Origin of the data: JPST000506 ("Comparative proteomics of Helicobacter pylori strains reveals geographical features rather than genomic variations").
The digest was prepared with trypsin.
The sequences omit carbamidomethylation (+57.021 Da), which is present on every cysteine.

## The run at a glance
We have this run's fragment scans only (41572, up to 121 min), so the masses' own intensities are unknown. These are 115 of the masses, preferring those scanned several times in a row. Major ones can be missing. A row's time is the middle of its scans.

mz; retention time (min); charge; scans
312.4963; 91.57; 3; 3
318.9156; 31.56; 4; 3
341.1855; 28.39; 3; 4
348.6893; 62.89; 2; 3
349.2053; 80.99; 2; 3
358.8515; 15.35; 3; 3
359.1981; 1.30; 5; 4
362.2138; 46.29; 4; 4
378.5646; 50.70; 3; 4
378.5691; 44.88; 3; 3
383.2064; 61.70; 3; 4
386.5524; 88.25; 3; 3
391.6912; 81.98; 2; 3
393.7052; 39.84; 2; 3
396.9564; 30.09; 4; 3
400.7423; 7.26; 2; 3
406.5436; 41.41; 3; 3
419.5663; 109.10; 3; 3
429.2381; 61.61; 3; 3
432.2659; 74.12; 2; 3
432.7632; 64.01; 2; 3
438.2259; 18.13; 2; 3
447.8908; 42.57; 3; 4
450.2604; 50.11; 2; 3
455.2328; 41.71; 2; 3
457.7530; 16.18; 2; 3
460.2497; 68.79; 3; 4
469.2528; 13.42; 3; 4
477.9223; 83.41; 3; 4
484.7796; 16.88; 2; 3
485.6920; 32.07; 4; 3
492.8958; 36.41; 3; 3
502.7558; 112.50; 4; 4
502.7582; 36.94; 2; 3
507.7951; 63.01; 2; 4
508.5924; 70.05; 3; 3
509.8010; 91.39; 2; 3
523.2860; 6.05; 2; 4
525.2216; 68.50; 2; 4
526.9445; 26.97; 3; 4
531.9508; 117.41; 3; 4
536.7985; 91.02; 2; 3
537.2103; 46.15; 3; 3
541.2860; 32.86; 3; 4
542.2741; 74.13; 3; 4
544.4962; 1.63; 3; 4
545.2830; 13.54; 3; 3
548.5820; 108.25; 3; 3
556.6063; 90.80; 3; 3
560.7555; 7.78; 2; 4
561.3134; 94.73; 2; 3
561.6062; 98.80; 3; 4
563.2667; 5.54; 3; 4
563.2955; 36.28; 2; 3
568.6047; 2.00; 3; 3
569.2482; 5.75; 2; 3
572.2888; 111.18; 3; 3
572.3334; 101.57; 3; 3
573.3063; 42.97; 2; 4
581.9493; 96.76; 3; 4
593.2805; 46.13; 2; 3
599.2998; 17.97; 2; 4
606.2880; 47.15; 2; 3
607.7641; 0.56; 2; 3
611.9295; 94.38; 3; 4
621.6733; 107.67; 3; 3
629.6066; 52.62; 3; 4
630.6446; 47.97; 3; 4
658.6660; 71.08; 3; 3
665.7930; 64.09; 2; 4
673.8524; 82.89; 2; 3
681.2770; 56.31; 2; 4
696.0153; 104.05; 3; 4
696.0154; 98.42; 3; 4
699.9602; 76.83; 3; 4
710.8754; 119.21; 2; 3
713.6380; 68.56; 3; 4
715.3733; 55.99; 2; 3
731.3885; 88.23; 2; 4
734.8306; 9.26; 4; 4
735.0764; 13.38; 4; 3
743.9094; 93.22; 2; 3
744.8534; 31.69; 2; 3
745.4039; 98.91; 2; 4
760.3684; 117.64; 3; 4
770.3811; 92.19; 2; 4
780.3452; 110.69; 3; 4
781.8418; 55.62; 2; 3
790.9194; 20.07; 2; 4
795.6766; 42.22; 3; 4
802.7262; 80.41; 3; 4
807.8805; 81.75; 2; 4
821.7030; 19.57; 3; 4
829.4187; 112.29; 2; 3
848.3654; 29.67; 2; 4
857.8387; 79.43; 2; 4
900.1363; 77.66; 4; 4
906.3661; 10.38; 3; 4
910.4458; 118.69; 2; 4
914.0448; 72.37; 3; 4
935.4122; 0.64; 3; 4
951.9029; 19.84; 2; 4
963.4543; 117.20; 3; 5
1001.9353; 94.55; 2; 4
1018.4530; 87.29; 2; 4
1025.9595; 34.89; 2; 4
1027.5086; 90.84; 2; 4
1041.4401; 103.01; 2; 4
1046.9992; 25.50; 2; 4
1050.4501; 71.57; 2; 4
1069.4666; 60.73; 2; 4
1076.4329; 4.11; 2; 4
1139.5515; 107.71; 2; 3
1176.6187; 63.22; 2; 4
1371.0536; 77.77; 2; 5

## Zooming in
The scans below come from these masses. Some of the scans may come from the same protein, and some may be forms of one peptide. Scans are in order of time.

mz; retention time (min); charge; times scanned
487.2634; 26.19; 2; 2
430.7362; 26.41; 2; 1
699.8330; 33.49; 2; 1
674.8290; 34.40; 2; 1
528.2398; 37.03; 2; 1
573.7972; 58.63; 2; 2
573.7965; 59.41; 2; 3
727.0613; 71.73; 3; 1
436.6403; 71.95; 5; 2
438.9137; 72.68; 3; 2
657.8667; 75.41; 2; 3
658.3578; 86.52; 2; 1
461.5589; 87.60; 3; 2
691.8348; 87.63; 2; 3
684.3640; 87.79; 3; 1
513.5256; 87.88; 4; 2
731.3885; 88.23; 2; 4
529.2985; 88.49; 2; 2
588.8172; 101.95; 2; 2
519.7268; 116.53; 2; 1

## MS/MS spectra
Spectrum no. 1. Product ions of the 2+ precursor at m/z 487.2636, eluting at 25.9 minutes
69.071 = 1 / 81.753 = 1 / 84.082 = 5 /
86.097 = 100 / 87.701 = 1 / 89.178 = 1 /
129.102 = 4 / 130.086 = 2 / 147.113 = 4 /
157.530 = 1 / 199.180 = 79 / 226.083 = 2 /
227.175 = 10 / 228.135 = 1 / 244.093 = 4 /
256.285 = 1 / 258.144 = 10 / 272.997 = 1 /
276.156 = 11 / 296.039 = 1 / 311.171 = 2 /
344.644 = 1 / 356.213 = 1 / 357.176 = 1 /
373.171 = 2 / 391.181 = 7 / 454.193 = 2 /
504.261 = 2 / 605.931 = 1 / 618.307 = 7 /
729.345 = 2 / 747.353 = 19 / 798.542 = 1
Fragment assignments:
147.113,y1
276.156,y2
391.181,y3
504.261,y4
618.307,y5
747.353,y6
227.175,b2
356.213,b3
129.102,y1-H2O
130.086,y1-NH3
258.144,y2-H2O
373.171,y3-H2O
729.345,y6-H2O
199.180,a2
226.083,int. EN-H2O
228.135,int. NL
244.093,int. EN
357.176,int. IEN
84.082,immonium K-NH3
86.097,immonium L/I
Best match: LIENLDEK (99%)
Source protein: Trigger factor (tig, P56420)

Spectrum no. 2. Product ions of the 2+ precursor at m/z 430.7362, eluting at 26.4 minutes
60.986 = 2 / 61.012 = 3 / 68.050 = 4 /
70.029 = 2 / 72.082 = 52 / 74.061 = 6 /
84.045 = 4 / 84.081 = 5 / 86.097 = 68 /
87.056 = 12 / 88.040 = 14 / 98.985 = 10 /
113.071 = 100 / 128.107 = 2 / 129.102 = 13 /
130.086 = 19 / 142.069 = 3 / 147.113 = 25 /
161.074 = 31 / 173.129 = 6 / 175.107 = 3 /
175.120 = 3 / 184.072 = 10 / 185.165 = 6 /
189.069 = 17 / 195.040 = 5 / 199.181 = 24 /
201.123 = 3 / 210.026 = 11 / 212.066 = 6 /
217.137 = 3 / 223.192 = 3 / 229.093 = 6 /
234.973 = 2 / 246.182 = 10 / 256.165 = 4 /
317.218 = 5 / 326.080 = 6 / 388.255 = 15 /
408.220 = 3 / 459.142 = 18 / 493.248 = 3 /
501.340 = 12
Fragment assignments:
147.113,y1
246.182,y2
317.218,y3
388.255,y4
501.340,y5
229.093,b2
129.102,y1-H2O
130.086,y1-NH3
212.066,b2-NH3
87.056,a1
256.165,int. LAA
72.082,immonium V
84.081,immonium K-NH3
86.097,immonium L/I
Best match: NNMLAAVK (99%)
Source protein: Trigger factor (tig, P56420)

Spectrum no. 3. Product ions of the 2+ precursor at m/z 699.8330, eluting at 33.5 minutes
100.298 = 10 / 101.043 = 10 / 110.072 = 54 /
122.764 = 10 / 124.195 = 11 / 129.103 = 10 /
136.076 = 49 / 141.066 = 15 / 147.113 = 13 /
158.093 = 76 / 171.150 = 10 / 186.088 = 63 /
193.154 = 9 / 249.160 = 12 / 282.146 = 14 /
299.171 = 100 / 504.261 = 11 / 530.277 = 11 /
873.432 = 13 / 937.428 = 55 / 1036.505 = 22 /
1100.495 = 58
Fragment assignments:
147.113,y1
504.261,y4
937.428,y8
1100.495,y9
186.088,b2
299.171,b3
129.103,y1-H2O
873.432,y8-CH4SO
282.146,b3-NH3
158.093,a2
136.076,immonium Y
Best match: NALYSM(+15.99)QAEEVK (90%)
Source protein: Trigger factor (tig, P56420)

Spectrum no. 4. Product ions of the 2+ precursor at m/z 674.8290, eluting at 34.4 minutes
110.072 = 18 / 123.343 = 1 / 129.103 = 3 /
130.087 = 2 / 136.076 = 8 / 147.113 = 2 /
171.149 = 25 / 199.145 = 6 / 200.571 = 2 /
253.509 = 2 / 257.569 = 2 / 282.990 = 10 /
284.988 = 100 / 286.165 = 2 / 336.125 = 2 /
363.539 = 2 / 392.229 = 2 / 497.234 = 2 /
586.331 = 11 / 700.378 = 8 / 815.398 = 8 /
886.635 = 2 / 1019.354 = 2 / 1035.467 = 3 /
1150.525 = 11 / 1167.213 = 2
Fragment assignments:
586.331,y5
700.378,y6
815.398,y7
1035.467,y9
1150.525,y10
199.145,b2
171.149,a2
136.076,immonium Y
Best match: VVDGYDNPVNTR (85%)

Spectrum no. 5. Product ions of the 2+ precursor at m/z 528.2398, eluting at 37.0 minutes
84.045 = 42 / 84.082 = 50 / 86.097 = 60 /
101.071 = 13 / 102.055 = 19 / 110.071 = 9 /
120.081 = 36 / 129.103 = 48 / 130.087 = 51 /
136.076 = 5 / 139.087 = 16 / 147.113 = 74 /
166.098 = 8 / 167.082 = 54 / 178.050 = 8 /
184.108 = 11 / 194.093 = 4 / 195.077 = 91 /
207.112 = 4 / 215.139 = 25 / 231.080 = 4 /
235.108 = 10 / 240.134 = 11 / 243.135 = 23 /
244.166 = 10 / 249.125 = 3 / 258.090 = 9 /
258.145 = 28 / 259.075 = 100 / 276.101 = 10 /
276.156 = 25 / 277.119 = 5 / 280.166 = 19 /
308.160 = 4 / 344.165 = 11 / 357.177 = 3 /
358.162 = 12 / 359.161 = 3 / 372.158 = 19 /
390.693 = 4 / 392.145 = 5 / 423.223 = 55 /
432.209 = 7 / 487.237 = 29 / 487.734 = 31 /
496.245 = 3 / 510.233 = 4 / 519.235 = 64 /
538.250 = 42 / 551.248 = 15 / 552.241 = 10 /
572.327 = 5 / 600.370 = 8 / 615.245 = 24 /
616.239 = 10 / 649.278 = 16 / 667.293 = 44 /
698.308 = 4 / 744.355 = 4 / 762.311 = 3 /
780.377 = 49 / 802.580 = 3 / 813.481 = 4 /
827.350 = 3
Fragment assignments:
147.113,y1
276.156,y2
423.223,y3
538.250,y4
667.293,y5
780.377,y6
390.693,y6²⁺
276.101,b2
129.103,y1-H2O
130.087,y1-NH3
258.145,y2-H2O
649.278,y5-H2O
258.090,b2-H2O
259.075,b2-NH3
372.158,b3-NH3
615.245,b5-H2O
762.311,b6-H2O
101.071,a1
519.235,parent-H2O²⁺
215.139,int. LE-CO
243.135,int. LE
249.125,int. FE-CO
277.119,int. FE
358.162,int. LED
392.145,int. EDF
84.045,immonium E-H2O
84.082,immonium K-NH3
86.097,immonium L/I
102.055,immonium E
120.081,immonium F
Best match: QM(+15.99)LEDFEK (99%)
Source protein: Trigger factor (tig, P56420)

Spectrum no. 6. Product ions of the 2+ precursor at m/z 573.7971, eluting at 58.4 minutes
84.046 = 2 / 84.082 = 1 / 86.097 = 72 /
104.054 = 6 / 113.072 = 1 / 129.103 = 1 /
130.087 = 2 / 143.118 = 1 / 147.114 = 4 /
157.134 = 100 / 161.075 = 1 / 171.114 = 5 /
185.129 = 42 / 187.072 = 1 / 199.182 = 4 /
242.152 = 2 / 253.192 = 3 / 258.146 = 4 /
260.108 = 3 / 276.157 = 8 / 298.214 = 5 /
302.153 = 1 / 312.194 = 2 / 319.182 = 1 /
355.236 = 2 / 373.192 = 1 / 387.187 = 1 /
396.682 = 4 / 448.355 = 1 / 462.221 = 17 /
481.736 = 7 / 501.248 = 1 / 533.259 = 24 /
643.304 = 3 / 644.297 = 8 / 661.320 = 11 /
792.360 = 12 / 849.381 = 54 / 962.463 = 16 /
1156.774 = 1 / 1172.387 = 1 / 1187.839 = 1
Fragment assignments:
147.114,y1
276.157,y2
462.221,y4
533.259,y5
661.320,y6
792.360,y7
396.682,y7²⁺
849.381,y8
962.463,y9
481.736,y9²⁺
185.129,b2
298.214,b3
355.236,b4
129.103,y1-H2O
130.087,y1-NH3
258.146,y2-H2O
387.187,y3-H2O
643.304,y6-H2O
644.297,y6-NH3
157.134,a2
143.118,int. LG-CO
171.114,int. LG
187.072,int. GE
260.108,int. MQ
302.153,int. LGM
84.046,immonium E-H2O
84.082,immonium K-NH3
86.097,immonium L/I
104.054,immonium M
Best match: ALLGMQAGEEK (99%)
Source protein: Trigger factor (tig, P56420)

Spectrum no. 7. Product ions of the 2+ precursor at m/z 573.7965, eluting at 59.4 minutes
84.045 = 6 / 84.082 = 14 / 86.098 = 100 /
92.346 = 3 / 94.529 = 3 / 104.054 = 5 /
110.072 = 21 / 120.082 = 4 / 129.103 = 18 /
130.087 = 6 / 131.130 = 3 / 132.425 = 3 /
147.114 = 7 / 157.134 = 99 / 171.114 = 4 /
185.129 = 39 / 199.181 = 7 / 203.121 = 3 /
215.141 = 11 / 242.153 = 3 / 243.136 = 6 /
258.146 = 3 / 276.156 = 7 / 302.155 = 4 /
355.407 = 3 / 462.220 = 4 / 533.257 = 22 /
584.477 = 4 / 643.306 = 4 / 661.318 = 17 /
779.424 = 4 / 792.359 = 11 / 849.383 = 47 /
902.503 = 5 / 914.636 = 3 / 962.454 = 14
The same precursor as scan 6. The peaks in common include scan 6's y1, y2, y4, y5, y6, y7, y8 and y9.
Fragment assignments:
147.114,y1
276.156,y2
462.220,y4
533.257,y5
661.318,y6
792.359,y7
849.383,y8
962.454,y9
185.129,b2
129.103,y1-H2O
130.087,y1-NH3
258.146,y2-H2O
643.306,y6-H2O
157.134,a2
171.114,int. LG
302.155,int. LGM
84.045,immonium E-H2O
84.082,immonium K-NH3
86.098,immonium L/I
104.054,immonium M
Best match: ALLGMQAGEEK (99%)
Source protein: Trigger factor (tig, P56420)

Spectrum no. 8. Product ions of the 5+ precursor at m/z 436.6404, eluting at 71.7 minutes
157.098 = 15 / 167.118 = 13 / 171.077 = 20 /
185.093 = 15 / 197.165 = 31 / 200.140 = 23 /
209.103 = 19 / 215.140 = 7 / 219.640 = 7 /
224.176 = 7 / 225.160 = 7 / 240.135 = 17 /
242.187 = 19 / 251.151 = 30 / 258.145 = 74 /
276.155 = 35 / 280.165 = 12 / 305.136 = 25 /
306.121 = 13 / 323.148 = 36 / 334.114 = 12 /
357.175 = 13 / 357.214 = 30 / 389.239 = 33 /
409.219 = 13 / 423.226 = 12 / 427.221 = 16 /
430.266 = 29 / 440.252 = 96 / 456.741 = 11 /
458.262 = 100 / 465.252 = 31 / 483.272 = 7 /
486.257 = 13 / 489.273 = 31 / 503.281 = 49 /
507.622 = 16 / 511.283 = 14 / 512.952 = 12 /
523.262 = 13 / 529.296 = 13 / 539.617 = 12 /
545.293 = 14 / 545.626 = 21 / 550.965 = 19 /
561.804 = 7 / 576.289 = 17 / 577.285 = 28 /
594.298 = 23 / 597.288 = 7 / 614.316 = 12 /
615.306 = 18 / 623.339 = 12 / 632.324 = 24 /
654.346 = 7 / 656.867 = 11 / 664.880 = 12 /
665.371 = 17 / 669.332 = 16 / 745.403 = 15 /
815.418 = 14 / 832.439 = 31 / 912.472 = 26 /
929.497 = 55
Fragment assignments:
276.155,y2
389.239,y3
503.281,y4
632.324,y5
745.403,y6
832.439,y7
929.497,y8
465.252,y8²⁺
664.880,y12²⁺
489.273,y13³⁺
512.952,y14³⁺
550.965,y15³⁺
242.187,b2
357.214,b3
458.262,b4
529.296,b5
561.804,b11²⁺
258.145,y2-H2O
486.257,y4-NH3
614.316,y5-H2O
615.306,y5-NH3
815.418,y7-NH3
912.472,y8-NH3
456.741,y8-NH3²⁺
224.176,b2-H2O
225.160,b2-NH3
440.252,b4-H2O
511.283,b5-H2O
665.371,b13-H2O²⁺
430.266,a4
157.098,int. PS-CO
185.093,int. PS
200.140,int. AK
209.103,int. AH
251.151,int. HL
323.148,int. NAH
357.175,int. IEN
409.219,int. AHLS
427.221,int. PSIE
654.346,int. PSIENL
Best match: KIDTANAHLSAKPSIENLEK (99%)
Source protein: a variant or close relative of Trigger factor (tig, P56420)

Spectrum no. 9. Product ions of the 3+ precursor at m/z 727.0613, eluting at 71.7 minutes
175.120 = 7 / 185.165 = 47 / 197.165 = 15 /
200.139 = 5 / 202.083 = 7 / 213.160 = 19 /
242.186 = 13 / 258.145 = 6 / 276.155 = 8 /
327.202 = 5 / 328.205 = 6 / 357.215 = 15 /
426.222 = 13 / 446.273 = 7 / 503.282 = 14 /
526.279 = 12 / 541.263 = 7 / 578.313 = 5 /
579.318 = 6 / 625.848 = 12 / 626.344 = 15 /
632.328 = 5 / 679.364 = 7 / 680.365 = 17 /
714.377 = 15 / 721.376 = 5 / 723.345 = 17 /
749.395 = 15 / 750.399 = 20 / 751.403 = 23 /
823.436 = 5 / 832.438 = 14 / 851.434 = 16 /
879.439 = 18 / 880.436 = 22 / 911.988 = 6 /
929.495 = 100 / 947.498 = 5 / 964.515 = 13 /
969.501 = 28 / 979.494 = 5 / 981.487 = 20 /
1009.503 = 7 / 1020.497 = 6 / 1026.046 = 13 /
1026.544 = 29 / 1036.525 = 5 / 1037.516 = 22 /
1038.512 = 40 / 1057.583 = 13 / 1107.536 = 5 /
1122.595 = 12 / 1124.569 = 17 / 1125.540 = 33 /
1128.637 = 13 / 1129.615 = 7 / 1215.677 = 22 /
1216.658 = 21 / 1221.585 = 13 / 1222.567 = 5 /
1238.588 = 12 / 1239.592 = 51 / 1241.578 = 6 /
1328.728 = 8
The same neutral mass as scan 8, at another charge and at about the same time. The peaks in common include that scan's b2, b3, y2, y4, y5, y7 and y8.
Fragment assignments:
276.155,y2
503.282,y4
632.328,y5
832.438,y7
929.495,y8
1057.583,y9
1128.637,y10
1215.677,y11
1328.728,y12
911.988,y17²⁺
969.501,y18²⁺
1026.046,y19²⁺
242.186,b2
357.215,b3
714.377,b7
851.434,b8
426.222,b8²⁺
964.515,b9
526.279,b10²⁺
1122.595,b11
625.848,b12²⁺
258.145,y2-H2O
947.498,b9-NH3
721.376,parent-NH3³⁺
541.263,int. PSIEN
626.344,b12²⁺ iso1
1026.544,y19²⁺ iso1
Best match: KIDTANAHLSAKPSIENLEK (99%)
Source protein: a variant or close relative of Trigger factor (tig, P56420)

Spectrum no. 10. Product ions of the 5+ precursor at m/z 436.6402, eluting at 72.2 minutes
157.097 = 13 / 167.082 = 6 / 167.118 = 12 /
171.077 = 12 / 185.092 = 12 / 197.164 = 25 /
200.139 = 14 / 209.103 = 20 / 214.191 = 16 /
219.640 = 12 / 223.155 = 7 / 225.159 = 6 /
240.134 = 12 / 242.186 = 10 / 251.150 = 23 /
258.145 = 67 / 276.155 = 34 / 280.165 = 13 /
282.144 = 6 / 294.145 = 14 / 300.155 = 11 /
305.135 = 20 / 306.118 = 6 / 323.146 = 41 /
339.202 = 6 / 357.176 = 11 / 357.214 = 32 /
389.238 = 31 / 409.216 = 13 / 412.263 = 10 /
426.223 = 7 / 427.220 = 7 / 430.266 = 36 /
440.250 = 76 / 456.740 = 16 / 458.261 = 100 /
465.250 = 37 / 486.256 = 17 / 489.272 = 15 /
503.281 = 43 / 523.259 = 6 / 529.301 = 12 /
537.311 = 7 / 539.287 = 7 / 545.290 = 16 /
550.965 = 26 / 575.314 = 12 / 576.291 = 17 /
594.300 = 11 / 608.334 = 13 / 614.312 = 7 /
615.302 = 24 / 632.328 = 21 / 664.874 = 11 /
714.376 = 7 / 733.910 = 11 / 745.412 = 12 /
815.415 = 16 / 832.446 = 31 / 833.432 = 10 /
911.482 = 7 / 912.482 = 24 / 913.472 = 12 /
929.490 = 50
Same precursor as scan 8. Shared peaks include that scan's y5, y6, y7, y8, y8²⁺, y12²⁺, y13³⁺ and y15³⁺.
Fragment assignments:
276.155,y2
389.238,y3
503.281,y4
632.328,y5
745.412,y6
832.446,y7
929.490,y8
465.250,y8²⁺
608.334,y11²⁺
664.874,y12²⁺
489.272,y13³⁺
550.965,y15³⁺
242.186,b2
357.214,b3
458.261,b4
529.301,b5
714.376,b7
426.223,b8²⁺
258.145,y2-H2O
486.256,y4-NH3
614.312,y5-H2O
615.302,y5-NH3
815.415,y7-NH3
911.482,y8-H2O
912.482,y8-NH3
456.740,y8-NH3²⁺
225.159,b2-NH3
339.202,b3-H2O
440.250,b4-H2O
833.432,b8-H2O
214.191,a2
430.266,a4
157.097,int. PS-CO
167.082,int. PS-H2O
185.092,int. PS
200.139,int. AK
209.103,int. AH
223.155,int. HL-CO
251.150,int. HL
323.146,int. NAH
357.176,int. IEN
409.216,int. AHLS
427.220,int. PSIE
Best match: KIDTANAHLSAKPSIENLEK (99%)
Source protein: a variant or close relative of Trigger factor (tig, P56420)

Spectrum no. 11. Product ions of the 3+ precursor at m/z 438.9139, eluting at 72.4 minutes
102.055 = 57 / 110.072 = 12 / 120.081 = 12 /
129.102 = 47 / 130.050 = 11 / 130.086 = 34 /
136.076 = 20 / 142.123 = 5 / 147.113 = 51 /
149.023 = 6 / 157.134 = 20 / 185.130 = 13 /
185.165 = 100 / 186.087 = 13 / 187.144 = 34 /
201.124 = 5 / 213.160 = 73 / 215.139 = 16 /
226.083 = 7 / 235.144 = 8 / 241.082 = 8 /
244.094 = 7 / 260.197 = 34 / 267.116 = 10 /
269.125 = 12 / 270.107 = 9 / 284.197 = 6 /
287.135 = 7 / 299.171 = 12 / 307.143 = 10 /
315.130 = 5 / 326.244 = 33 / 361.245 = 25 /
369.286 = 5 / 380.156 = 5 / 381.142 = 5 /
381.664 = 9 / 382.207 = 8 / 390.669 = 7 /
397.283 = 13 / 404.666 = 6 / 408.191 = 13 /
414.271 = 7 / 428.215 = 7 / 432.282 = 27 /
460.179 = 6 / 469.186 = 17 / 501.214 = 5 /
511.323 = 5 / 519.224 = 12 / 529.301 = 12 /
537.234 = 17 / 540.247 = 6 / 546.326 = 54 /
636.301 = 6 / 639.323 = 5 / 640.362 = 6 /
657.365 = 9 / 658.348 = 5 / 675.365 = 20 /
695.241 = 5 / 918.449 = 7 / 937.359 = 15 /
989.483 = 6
Fragment assignments:
147.113,y1
260.197,y2
361.245,y3
432.282,y4
546.326,y5
675.365,y6
918.449,y8
989.483,y9
213.160,b2
326.244,b3
397.283,b4
511.323,b5
640.362,b6
129.102,y1-H2O
130.086,y1-NH3
414.271,y4-H2O
529.301,y5-NH3
185.165,a2
369.286,a4
157.134,int. LA-CO
185.130,int. LA
186.087,int. AN
187.144,int. TL-CO
215.139,int. TL
226.083,int. NE-H2O
244.094,int. NE
269.125,int. NAT-H2O
284.197,int. VLA
287.135,int. NAT
299.171,int. LAN
315.130,int. ANE
428.215,int. LANE
102.055,immonium E
Best match: IVLANEENATLK (99%)
Source protein: Trigger factor (tig, P56420)

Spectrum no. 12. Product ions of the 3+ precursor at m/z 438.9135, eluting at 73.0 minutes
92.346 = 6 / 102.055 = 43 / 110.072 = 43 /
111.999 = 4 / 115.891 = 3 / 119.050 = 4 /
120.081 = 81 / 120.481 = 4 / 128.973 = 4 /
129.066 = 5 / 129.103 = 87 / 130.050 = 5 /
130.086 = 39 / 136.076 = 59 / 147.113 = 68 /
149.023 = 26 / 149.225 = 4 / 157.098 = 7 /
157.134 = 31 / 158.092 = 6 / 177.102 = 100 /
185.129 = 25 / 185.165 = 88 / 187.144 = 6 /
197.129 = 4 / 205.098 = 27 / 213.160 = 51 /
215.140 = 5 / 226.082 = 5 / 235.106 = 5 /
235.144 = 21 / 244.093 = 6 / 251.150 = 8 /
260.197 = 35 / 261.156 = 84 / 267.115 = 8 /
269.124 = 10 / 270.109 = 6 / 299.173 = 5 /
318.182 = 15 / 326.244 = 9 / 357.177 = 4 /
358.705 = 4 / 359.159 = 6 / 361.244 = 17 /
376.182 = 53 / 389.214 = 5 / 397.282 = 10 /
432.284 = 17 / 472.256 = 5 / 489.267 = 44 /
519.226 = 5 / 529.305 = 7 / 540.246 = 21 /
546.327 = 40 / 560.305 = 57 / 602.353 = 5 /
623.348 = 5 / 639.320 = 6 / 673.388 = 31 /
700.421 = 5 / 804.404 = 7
The same precursor as scan 11. Recurring here: that scan's b2, b3, b4, y1, y2, y3, y4 and y5.
Fragment assignments:
147.113,y1
260.197,y2
361.244,y3
432.284,y4
546.327,y5
804.404,y7
213.160,b2
326.244,b3
397.282,b4
129.103,y1-H2O
130.086,y1-NH3
529.305,y5-NH3
623.348,b6-NH3
185.165,a2
299.173,int. LAN
102.055,immonium E
Best match: IVLANEENATLK (99%)
Source protein: Trigger factor (tig, P56420)

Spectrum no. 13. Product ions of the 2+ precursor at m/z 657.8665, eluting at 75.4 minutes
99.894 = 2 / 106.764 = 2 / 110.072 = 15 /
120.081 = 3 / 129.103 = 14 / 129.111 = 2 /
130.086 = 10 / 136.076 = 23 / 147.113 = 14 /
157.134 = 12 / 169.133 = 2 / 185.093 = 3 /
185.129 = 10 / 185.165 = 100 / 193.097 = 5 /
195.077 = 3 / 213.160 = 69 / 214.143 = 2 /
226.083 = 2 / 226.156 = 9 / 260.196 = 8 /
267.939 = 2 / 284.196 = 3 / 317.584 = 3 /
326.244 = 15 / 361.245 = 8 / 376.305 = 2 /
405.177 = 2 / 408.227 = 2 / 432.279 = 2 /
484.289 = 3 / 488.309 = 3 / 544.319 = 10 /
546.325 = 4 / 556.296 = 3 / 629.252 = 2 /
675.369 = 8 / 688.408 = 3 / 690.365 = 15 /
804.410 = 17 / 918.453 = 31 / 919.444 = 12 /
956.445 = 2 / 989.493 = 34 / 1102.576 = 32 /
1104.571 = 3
The same neutral mass as scan 12, at another charge, but 2 min later. The peaks in common include scan 12's b2, b3, y1, y2, y3, y4, y5 and y7.
Fragment assignments:
147.113,y1
260.196,y2
361.245,y3
432.279,y4
546.325,y5
675.369,y6
804.410,y7
918.453,y8
989.493,y9
1102.576,y10
213.160,b2
326.244,b3
129.103,y1-H2O
130.086,y1-NH3
185.165,a2
157.134,int. LA-CO
185.129,int. LA
284.196,int. VLA
Best match: IVLANEENATLK (99%)
Source protein: Trigger factor (tig, P56420)

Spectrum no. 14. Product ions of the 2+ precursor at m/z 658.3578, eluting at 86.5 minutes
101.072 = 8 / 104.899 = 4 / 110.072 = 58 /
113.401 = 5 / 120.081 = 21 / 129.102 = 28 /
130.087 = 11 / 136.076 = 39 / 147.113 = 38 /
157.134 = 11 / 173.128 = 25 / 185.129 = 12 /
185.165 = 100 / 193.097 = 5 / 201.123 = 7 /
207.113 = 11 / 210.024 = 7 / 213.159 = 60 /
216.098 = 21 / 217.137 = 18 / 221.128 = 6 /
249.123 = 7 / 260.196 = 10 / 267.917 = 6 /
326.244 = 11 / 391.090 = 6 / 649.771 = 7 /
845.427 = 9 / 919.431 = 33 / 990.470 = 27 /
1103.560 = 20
Fragment assignments:
147.113,y1
260.196,y2
919.431,y8
990.470,y9
1103.560,y10
213.159,b2
326.244,b3
129.102,y1-H2O
130.087,y1-NH3
185.165,a2
157.134,int. LA-CO
185.129,int. LA
Best match: IVLANEEDATLK (90%)
Source protein: Trigger factor (tig, P56420) (or a close relative)

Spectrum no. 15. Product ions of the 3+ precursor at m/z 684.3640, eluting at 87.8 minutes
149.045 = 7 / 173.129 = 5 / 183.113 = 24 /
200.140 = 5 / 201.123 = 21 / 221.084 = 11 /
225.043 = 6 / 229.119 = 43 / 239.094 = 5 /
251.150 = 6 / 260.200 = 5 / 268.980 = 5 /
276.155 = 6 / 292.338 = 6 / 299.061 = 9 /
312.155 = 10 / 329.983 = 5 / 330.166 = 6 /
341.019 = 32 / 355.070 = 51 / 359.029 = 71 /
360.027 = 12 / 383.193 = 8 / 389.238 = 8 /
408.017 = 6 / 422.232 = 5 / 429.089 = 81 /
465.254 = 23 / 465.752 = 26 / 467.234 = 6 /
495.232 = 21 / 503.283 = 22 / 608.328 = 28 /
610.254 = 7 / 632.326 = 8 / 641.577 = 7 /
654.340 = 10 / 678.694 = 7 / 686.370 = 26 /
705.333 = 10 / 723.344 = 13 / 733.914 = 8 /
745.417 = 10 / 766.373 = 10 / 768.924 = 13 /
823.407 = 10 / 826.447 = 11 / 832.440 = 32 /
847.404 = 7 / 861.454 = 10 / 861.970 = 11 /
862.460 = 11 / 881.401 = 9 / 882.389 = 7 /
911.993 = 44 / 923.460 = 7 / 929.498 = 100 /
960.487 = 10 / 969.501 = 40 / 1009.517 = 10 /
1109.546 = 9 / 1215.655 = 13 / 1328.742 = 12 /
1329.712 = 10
Relative to scan 9, this peptide measures about 128.09 Da lighter. Shared peaks include scan 9's y4, y5, y7, y8, y11, y12, y17²⁺ and y18²⁺. Moved by the same mass: that scan's b3 to 229.119 (b2 here), b8 to 723.344 (b7 here).
Fragment assignments:
276.155,y2
389.238,y3
503.283,y4
632.326,y5
745.417,y6
832.440,y7
929.498,y8
465.254,y8²⁺
1215.655,y11
608.328,y11²⁺
1328.742,y12
768.924,y14²⁺
861.454,y16²⁺
911.993,y17²⁺
969.501,y18²⁺
229.119,b2
330.166,b3
723.344,b7
923.460,b9
960.487,y18-H2O²⁺
312.155,b3-H2O
383.193,b4-H2O
705.333,b7-H2O
823.407,b16-NH3²⁺
201.123,a2
678.694,parent-NH3³⁺
200.140,int. AK
251.150,int. HL
465.752,y8²⁺ iso1
Best match: IDTANAHLSAKPSIENLEK (99%)
Source protein: a variant or close relative of Trigger factor (tig, P56420)

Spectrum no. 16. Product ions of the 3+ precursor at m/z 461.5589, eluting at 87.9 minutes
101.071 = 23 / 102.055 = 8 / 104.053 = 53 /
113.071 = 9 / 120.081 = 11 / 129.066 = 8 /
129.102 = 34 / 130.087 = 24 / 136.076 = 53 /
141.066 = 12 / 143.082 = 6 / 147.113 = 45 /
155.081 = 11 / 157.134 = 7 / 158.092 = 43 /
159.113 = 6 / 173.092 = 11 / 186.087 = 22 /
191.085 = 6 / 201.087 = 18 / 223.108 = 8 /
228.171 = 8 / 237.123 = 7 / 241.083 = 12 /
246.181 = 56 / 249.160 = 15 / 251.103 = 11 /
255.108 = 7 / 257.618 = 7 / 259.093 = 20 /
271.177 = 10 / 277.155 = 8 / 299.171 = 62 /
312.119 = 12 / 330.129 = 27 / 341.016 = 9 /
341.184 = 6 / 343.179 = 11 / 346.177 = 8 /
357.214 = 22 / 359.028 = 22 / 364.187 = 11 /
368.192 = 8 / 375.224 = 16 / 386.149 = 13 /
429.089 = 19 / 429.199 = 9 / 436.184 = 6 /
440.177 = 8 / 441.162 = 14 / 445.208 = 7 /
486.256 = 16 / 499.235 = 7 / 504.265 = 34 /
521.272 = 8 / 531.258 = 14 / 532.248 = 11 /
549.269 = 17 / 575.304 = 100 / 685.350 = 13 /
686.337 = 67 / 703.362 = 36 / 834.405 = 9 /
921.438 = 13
Compared with scan 3, the neutral mass is about 16.00 Da lighter. Shared peaks include that scan's b2, b3, y1 and y4. Moved by the same mass: that scan's y8 to 921.438.
Fragment assignments:
147.113,y1
246.181,y2
375.224,y3
504.265,y4
575.304,y5
703.362,y6
834.405,y7
921.438,y8
186.087,b2
299.171,b3
549.269,b5
129.102,y1-H2O
130.087,y1-NH3
228.171,y2-H2O
357.214,y3-H2O
486.256,y4-H2O
685.350,y6-H2O
686.337,y6-NH3
343.179,y6-H2O²⁺
445.208,b4-NH3
531.258,b5-H2O
158.092,a2
271.177,a3
521.272,a5
173.092,int. AE-CO
201.087,int. AE
223.108,int. YS-CO
241.083,int. EE-H2O
249.160,int. LY-CO
251.103,int. YS
259.093,int. EE
277.155,int. LY
312.119,int. AEE-H2O
330.129,int. AEE
346.177,int. LYS-H2O
364.187,int. LYS
429.199,int. AEEV
101.071,immonium Q
102.055,immonium E
104.053,immonium M
136.076,immonium Y
Best match: NALYSMQAEEVK (99%)
Source protein: Trigger factor (tig, P56420)

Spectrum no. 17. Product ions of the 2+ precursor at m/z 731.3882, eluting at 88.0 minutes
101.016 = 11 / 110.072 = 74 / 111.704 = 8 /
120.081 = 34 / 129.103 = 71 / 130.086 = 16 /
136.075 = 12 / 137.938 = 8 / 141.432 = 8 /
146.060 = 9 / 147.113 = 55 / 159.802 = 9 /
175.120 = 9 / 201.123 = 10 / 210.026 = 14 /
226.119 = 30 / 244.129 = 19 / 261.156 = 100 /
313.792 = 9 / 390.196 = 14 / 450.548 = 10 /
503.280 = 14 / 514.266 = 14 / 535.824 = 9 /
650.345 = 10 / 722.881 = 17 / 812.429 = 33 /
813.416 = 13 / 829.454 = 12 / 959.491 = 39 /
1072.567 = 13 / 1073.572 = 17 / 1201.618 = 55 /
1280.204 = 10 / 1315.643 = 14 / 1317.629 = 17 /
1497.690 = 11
Fragment assignments:
147.113,y1
261.156,y2
390.196,y3
503.280,y4
650.345,y5
514.266,b4
812.429,b7
959.491,b8
1072.567,b9
1201.618,b10
1315.643,b11
129.103,y1-H2O
130.086,y1-NH3
244.129,y2-NH3
722.881,parent-NH3²⁺
120.081,immonium F
1073.572,b9 iso1
Best match: ERVEGQLFLENK (99%)
Source protein: Trigger factor (tig, P56420)

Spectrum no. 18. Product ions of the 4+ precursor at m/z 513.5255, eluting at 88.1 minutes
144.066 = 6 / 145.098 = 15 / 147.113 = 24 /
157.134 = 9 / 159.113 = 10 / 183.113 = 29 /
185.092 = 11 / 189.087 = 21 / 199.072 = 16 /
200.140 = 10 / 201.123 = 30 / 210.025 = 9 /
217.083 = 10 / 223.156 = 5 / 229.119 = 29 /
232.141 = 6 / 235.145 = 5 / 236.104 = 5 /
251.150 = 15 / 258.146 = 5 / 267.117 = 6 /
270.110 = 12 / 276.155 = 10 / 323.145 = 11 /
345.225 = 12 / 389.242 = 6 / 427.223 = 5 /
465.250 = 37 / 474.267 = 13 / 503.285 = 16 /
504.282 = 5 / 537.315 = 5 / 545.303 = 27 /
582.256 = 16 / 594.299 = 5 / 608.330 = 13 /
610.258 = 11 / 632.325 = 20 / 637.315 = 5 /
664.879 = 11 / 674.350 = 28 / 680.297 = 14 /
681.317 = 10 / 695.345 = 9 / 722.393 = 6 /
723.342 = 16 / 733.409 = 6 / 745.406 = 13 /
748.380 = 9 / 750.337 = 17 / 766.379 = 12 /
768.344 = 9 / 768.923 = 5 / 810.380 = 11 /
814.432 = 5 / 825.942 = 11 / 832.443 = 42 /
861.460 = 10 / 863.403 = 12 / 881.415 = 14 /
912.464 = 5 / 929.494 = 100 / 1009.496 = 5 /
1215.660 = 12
Same neutral mass as scan 15, at another charge and at about the same time. Recurring here: scan 15's y6, y7, y8, y8²⁺, y11, y11²⁺, y14²⁺ and y16²⁺.
Fragment assignments:
147.113,y1
276.155,y2
389.242,y3
503.285,y4
632.325,y5
745.406,y6
832.443,y7
929.494,y8
465.250,y8²⁺
1215.660,y11
608.330,y11²⁺
664.879,y12²⁺
733.409,y13²⁺
768.923,y14²⁺
825.942,y15²⁺
861.460,y16²⁺
229.119,b2
723.342,b7
258.146,y2-H2O
814.432,y7-H2O
912.464,y8-NH3
766.379,b15-NH3²⁺
201.123,a2
695.345,a7
185.092,int. PS
189.087,int. DT-CO
199.072,int. DT-H2O
200.140,int. AK
217.083,int. DT
223.156,int. HL-CO
251.150,int. HL
323.145,int. NAH
Best match: IDTANAHLSAKPSIENLEK (99%)
Source protein: a variant or close relative of Trigger factor (tig, P56420)

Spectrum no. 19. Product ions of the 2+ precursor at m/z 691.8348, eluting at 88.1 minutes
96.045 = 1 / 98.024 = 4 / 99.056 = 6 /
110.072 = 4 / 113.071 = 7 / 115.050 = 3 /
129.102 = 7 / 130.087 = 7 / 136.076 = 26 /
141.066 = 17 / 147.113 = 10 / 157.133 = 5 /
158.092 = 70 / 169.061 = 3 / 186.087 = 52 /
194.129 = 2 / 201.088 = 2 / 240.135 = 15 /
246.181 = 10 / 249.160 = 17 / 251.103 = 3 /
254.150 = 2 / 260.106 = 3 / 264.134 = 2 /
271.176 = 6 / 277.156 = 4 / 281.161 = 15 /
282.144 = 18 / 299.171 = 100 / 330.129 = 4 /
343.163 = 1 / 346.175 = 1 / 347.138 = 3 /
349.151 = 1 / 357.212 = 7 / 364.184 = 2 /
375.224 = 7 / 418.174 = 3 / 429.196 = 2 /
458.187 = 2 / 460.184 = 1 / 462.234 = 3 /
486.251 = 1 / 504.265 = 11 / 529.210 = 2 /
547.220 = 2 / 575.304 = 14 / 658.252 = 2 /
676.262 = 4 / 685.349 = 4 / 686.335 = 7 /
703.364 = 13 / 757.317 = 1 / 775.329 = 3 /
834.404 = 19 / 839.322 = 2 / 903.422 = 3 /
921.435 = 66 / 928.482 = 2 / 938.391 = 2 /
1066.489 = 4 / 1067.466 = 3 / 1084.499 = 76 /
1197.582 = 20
Same neutral mass as scan 16, at another charge and at about the same time. Recurring here: that scan's y1, y2, y3, y4, y5, y6, y7 and y8.
Fragment assignments:
147.113,y1
246.181,y2
375.224,y3
504.265,y4
575.304,y5
703.364,y6
834.404,y7
921.435,y8
1084.499,y9
1197.582,y10
186.087,b2
299.171,b3
462.234,b4
129.102,y1-H2O
130.087,y1-NH3
357.212,y3-H2O
486.251,y4-H2O
685.349,y6-H2O
686.335,y6-NH3
903.422,y8-H2O
1066.489,y9-H2O
1067.466,y9-NH3
169.061,b2-NH3
281.161,b3-H2O
282.144,b3-NH3
158.092,a2
271.176,a3
201.088,int. AE
249.160,int. LY-CO
251.103,int. YS
260.106,int. MQ
277.156,int. LY
330.129,int. AEE
346.175,int. LYS-H2O
347.138,int. SMQ
364.184,int. LYS
418.174,int. SMQA
429.196,int. AEEV
458.187,int. QAEE
460.184,int. MQAE
136.076,immonium Y
Best match: NALYSMQAEEVK (99%)
Source protein: Trigger factor (tig, P56420)

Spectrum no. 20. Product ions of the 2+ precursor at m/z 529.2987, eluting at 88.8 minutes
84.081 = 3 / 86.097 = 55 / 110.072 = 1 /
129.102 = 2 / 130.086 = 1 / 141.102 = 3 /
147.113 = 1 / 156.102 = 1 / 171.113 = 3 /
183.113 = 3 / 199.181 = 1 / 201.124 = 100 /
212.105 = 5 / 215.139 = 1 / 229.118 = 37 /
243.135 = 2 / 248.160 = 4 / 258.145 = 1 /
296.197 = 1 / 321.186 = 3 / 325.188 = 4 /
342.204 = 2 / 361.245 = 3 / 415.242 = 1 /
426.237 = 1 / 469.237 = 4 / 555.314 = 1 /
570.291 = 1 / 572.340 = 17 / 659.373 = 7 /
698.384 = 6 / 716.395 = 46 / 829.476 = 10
Fragment assignments:
147.113,y1
248.160,y2
361.245,y3
572.340,y5
659.373,y6
716.395,y7
829.476,y8
415.242,y8²⁺
229.118,b2
342.204,b3
129.102,y1-H2O
130.086,y1-NH3
555.314,y5-NH3
321.186,y6-H2O²⁺
698.384,y7-H2O
201.124,a2
171.113,int. IG
212.105,int. PN
215.139,int. LT
258.145,int. IGS
325.188,int. PNL
426.237,int. PNLT
84.081,immonium K-NH3
86.097,immonium L/I
Best match: DLIGSPNLTK (99%)
Source protein: Trigger factor (tig, P56420)

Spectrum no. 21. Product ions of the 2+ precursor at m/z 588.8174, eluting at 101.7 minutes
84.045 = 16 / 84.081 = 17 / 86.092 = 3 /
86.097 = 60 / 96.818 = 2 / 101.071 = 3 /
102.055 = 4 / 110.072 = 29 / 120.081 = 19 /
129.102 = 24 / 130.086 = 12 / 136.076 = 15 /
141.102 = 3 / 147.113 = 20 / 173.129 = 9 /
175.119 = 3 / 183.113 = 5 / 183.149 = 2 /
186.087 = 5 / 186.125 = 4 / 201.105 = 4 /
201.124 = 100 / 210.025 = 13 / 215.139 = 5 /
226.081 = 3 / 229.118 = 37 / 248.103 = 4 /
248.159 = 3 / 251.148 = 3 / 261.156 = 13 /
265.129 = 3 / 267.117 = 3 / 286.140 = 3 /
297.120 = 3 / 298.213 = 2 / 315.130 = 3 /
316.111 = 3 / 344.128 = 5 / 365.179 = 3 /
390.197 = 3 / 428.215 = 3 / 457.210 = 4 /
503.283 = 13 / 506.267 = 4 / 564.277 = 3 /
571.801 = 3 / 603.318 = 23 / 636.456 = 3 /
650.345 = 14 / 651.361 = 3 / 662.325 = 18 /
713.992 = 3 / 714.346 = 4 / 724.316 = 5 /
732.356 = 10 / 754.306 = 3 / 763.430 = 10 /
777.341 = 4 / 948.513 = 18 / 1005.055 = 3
Relative to scan 17, the neutral mass is about 285.14 Da lighter. Recurring here: that scan's y1, y2, y3, y4 and y5. Moved by the same mass: scan 17's b4 to 229.118 (b2 here).
Fragment assignments:
147.113,y1
261.156,y2
390.197,y3
503.283,y4
650.345,y5
763.430,y6
948.513,y8
229.118,b2
286.140,b3
129.102,y1-H2O
130.086,y1-NH3
201.124,a2
186.087,int. GQ
297.120,int. EGQ-H2O
315.130,int. EGQ
428.215,int. EGQL
84.045,immonium E-H2O
84.081,immonium K-NH3
86.097,immonium L/I
101.071,immonium Q
102.055,immonium E
120.081,immonium F
Best match: VEGQLFLENK (99%)
Source protein: Trigger factor (tig, P56420)

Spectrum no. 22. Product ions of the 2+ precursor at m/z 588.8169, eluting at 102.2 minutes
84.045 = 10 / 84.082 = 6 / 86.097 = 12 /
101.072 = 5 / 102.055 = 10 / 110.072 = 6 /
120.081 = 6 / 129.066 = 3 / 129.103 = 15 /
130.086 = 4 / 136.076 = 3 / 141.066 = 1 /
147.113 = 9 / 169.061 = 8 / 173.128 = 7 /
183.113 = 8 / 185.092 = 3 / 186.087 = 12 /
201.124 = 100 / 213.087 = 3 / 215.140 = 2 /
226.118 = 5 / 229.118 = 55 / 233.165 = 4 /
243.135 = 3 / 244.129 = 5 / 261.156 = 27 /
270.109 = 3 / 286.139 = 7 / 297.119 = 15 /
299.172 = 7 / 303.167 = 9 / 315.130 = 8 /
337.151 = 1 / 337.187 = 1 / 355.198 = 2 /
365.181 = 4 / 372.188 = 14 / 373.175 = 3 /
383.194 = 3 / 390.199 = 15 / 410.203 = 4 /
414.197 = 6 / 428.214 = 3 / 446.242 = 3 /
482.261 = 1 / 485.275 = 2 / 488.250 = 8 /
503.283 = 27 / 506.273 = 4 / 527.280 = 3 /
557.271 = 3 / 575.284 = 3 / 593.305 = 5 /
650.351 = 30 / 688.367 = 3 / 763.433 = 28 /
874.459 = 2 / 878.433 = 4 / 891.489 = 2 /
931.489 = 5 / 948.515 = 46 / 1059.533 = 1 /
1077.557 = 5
Same precursor as scan 21. The peaks in common include scan 21's b3, y1, y2, y3, y4, y5, y6 and y8.
Fragment assignments:
147.113,y1
261.156,y2
390.199,y3
503.283,y4
650.351,y5
763.433,y6
891.489,y7
948.515,y8
1077.557,y9
229.118,b2
286.139,b3
414.197,b4
527.280,b5
129.103,y1-H2O
130.086,y1-NH3
244.129,y2-NH3
372.188,y3-H2O
373.175,y3-NH3
485.275,y4-H2O
874.459,y7-NH3
931.489,y8-NH3
1059.533,y9-H2O
201.124,a2
186.087,int. GQ
215.140,int. LE-CO
243.135,int. LE
297.119,int. EGQ-H2O
299.172,int. GQL
315.130,int. EGQ
428.214,int. EGQL
446.242,int. GQLF
84.045,immonium E-H2O
84.082,immonium K-NH3
86.097,immonium L/I
101.072,immonium Q
102.055,immonium E
120.081,immonium F
Best match: VEGQLFLENK (99%)
Source protein: Trigger factor (tig, P56420)

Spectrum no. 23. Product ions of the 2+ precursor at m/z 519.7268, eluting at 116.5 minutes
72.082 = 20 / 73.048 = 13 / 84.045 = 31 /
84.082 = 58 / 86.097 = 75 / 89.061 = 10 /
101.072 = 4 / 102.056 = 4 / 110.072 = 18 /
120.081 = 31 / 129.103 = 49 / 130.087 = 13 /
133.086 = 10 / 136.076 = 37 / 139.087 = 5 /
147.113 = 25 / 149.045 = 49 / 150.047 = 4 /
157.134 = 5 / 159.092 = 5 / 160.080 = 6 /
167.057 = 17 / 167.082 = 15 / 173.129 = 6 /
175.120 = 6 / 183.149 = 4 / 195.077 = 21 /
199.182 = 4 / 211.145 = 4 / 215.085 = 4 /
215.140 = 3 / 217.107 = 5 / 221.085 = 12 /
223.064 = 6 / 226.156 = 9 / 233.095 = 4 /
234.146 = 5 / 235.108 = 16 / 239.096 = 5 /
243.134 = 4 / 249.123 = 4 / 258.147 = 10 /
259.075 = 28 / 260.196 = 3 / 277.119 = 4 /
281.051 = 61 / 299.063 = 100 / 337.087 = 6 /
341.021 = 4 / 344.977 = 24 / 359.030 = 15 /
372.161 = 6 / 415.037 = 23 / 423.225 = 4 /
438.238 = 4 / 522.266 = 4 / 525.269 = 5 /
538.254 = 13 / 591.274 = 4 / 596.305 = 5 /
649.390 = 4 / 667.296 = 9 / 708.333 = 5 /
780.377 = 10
Compared with scan 5, the neutral mass is about 17.03 Da lighter. Shared peaks include scan 5's y1, y3, y4, y5 and y6. Shifted by that mass: scan 5's b2 to 259.075.
Fragment assignments:
147.113,y1
423.225,y3
538.254,y4
667.296,y5
780.377,y6
259.075,b2
372.161,b3
129.103,y1-H2O
130.087,y1-NH3
258.147,y2-H2O
195.077,b2-CH4SO
84.045,a1
84.082,immonium K-NH3
86.097,immonium L/I
101.072,immonium Q
102.056,immonium E
120.081,immonium F
Best match: (-17.03)-QM(+15.99)LEDFEK (99%)
Source protein: Trigger factor (tig, P56420)

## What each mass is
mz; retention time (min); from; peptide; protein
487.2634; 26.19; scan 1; LIENLDEK; tig
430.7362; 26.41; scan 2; NNMLAAVK; tig
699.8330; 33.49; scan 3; NALYSM(+15.99)QAEEVK; tig
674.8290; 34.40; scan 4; VVDGYDNPVNTR; -
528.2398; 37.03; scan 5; QM(+15.99)LEDFEK; tig
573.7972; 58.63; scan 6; ALLGMQAGEEK; tig
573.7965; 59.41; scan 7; ALLGMQAGEEK; tig
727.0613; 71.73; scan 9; KIDTANAHLSAKPSIENLEK; a variant or close relative of tig
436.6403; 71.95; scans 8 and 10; KIDTANAHLSAKPSIENLEK; a variant or close relative of tig
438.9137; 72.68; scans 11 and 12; IVLANEENATLK; tig
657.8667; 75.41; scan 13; IVLANEENATLK; tig
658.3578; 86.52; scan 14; IVLANEEDATLK; tig (or a close relative)
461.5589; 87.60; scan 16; NALYSMQAEEVK; tig
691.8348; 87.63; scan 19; NALYSMQAEEVK; tig
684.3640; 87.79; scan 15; IDTANAHLSAKPSIENLEK; a variant or close relative of tig
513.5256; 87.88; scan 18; IDTANAHLSAKPSIENLEK; a variant or close relative of tig
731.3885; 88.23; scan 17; ERVEGQLFLENK; tig
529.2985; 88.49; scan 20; DLIGSPNLTK; tig
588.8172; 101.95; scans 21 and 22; VEGQLFLENK; tig
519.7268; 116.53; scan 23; (-17.03)-QM(+15.99)LEDFEK; tig

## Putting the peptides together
- Scans 1, 2, 3, 5, 6, 7, 8, 9, 10, 11, 12, 13, 14, 15, 16, 17, 18, 19, 20, 21, 22 and 23: 12 peptides of Trigger factor (tig, P56420) or of its close relatives.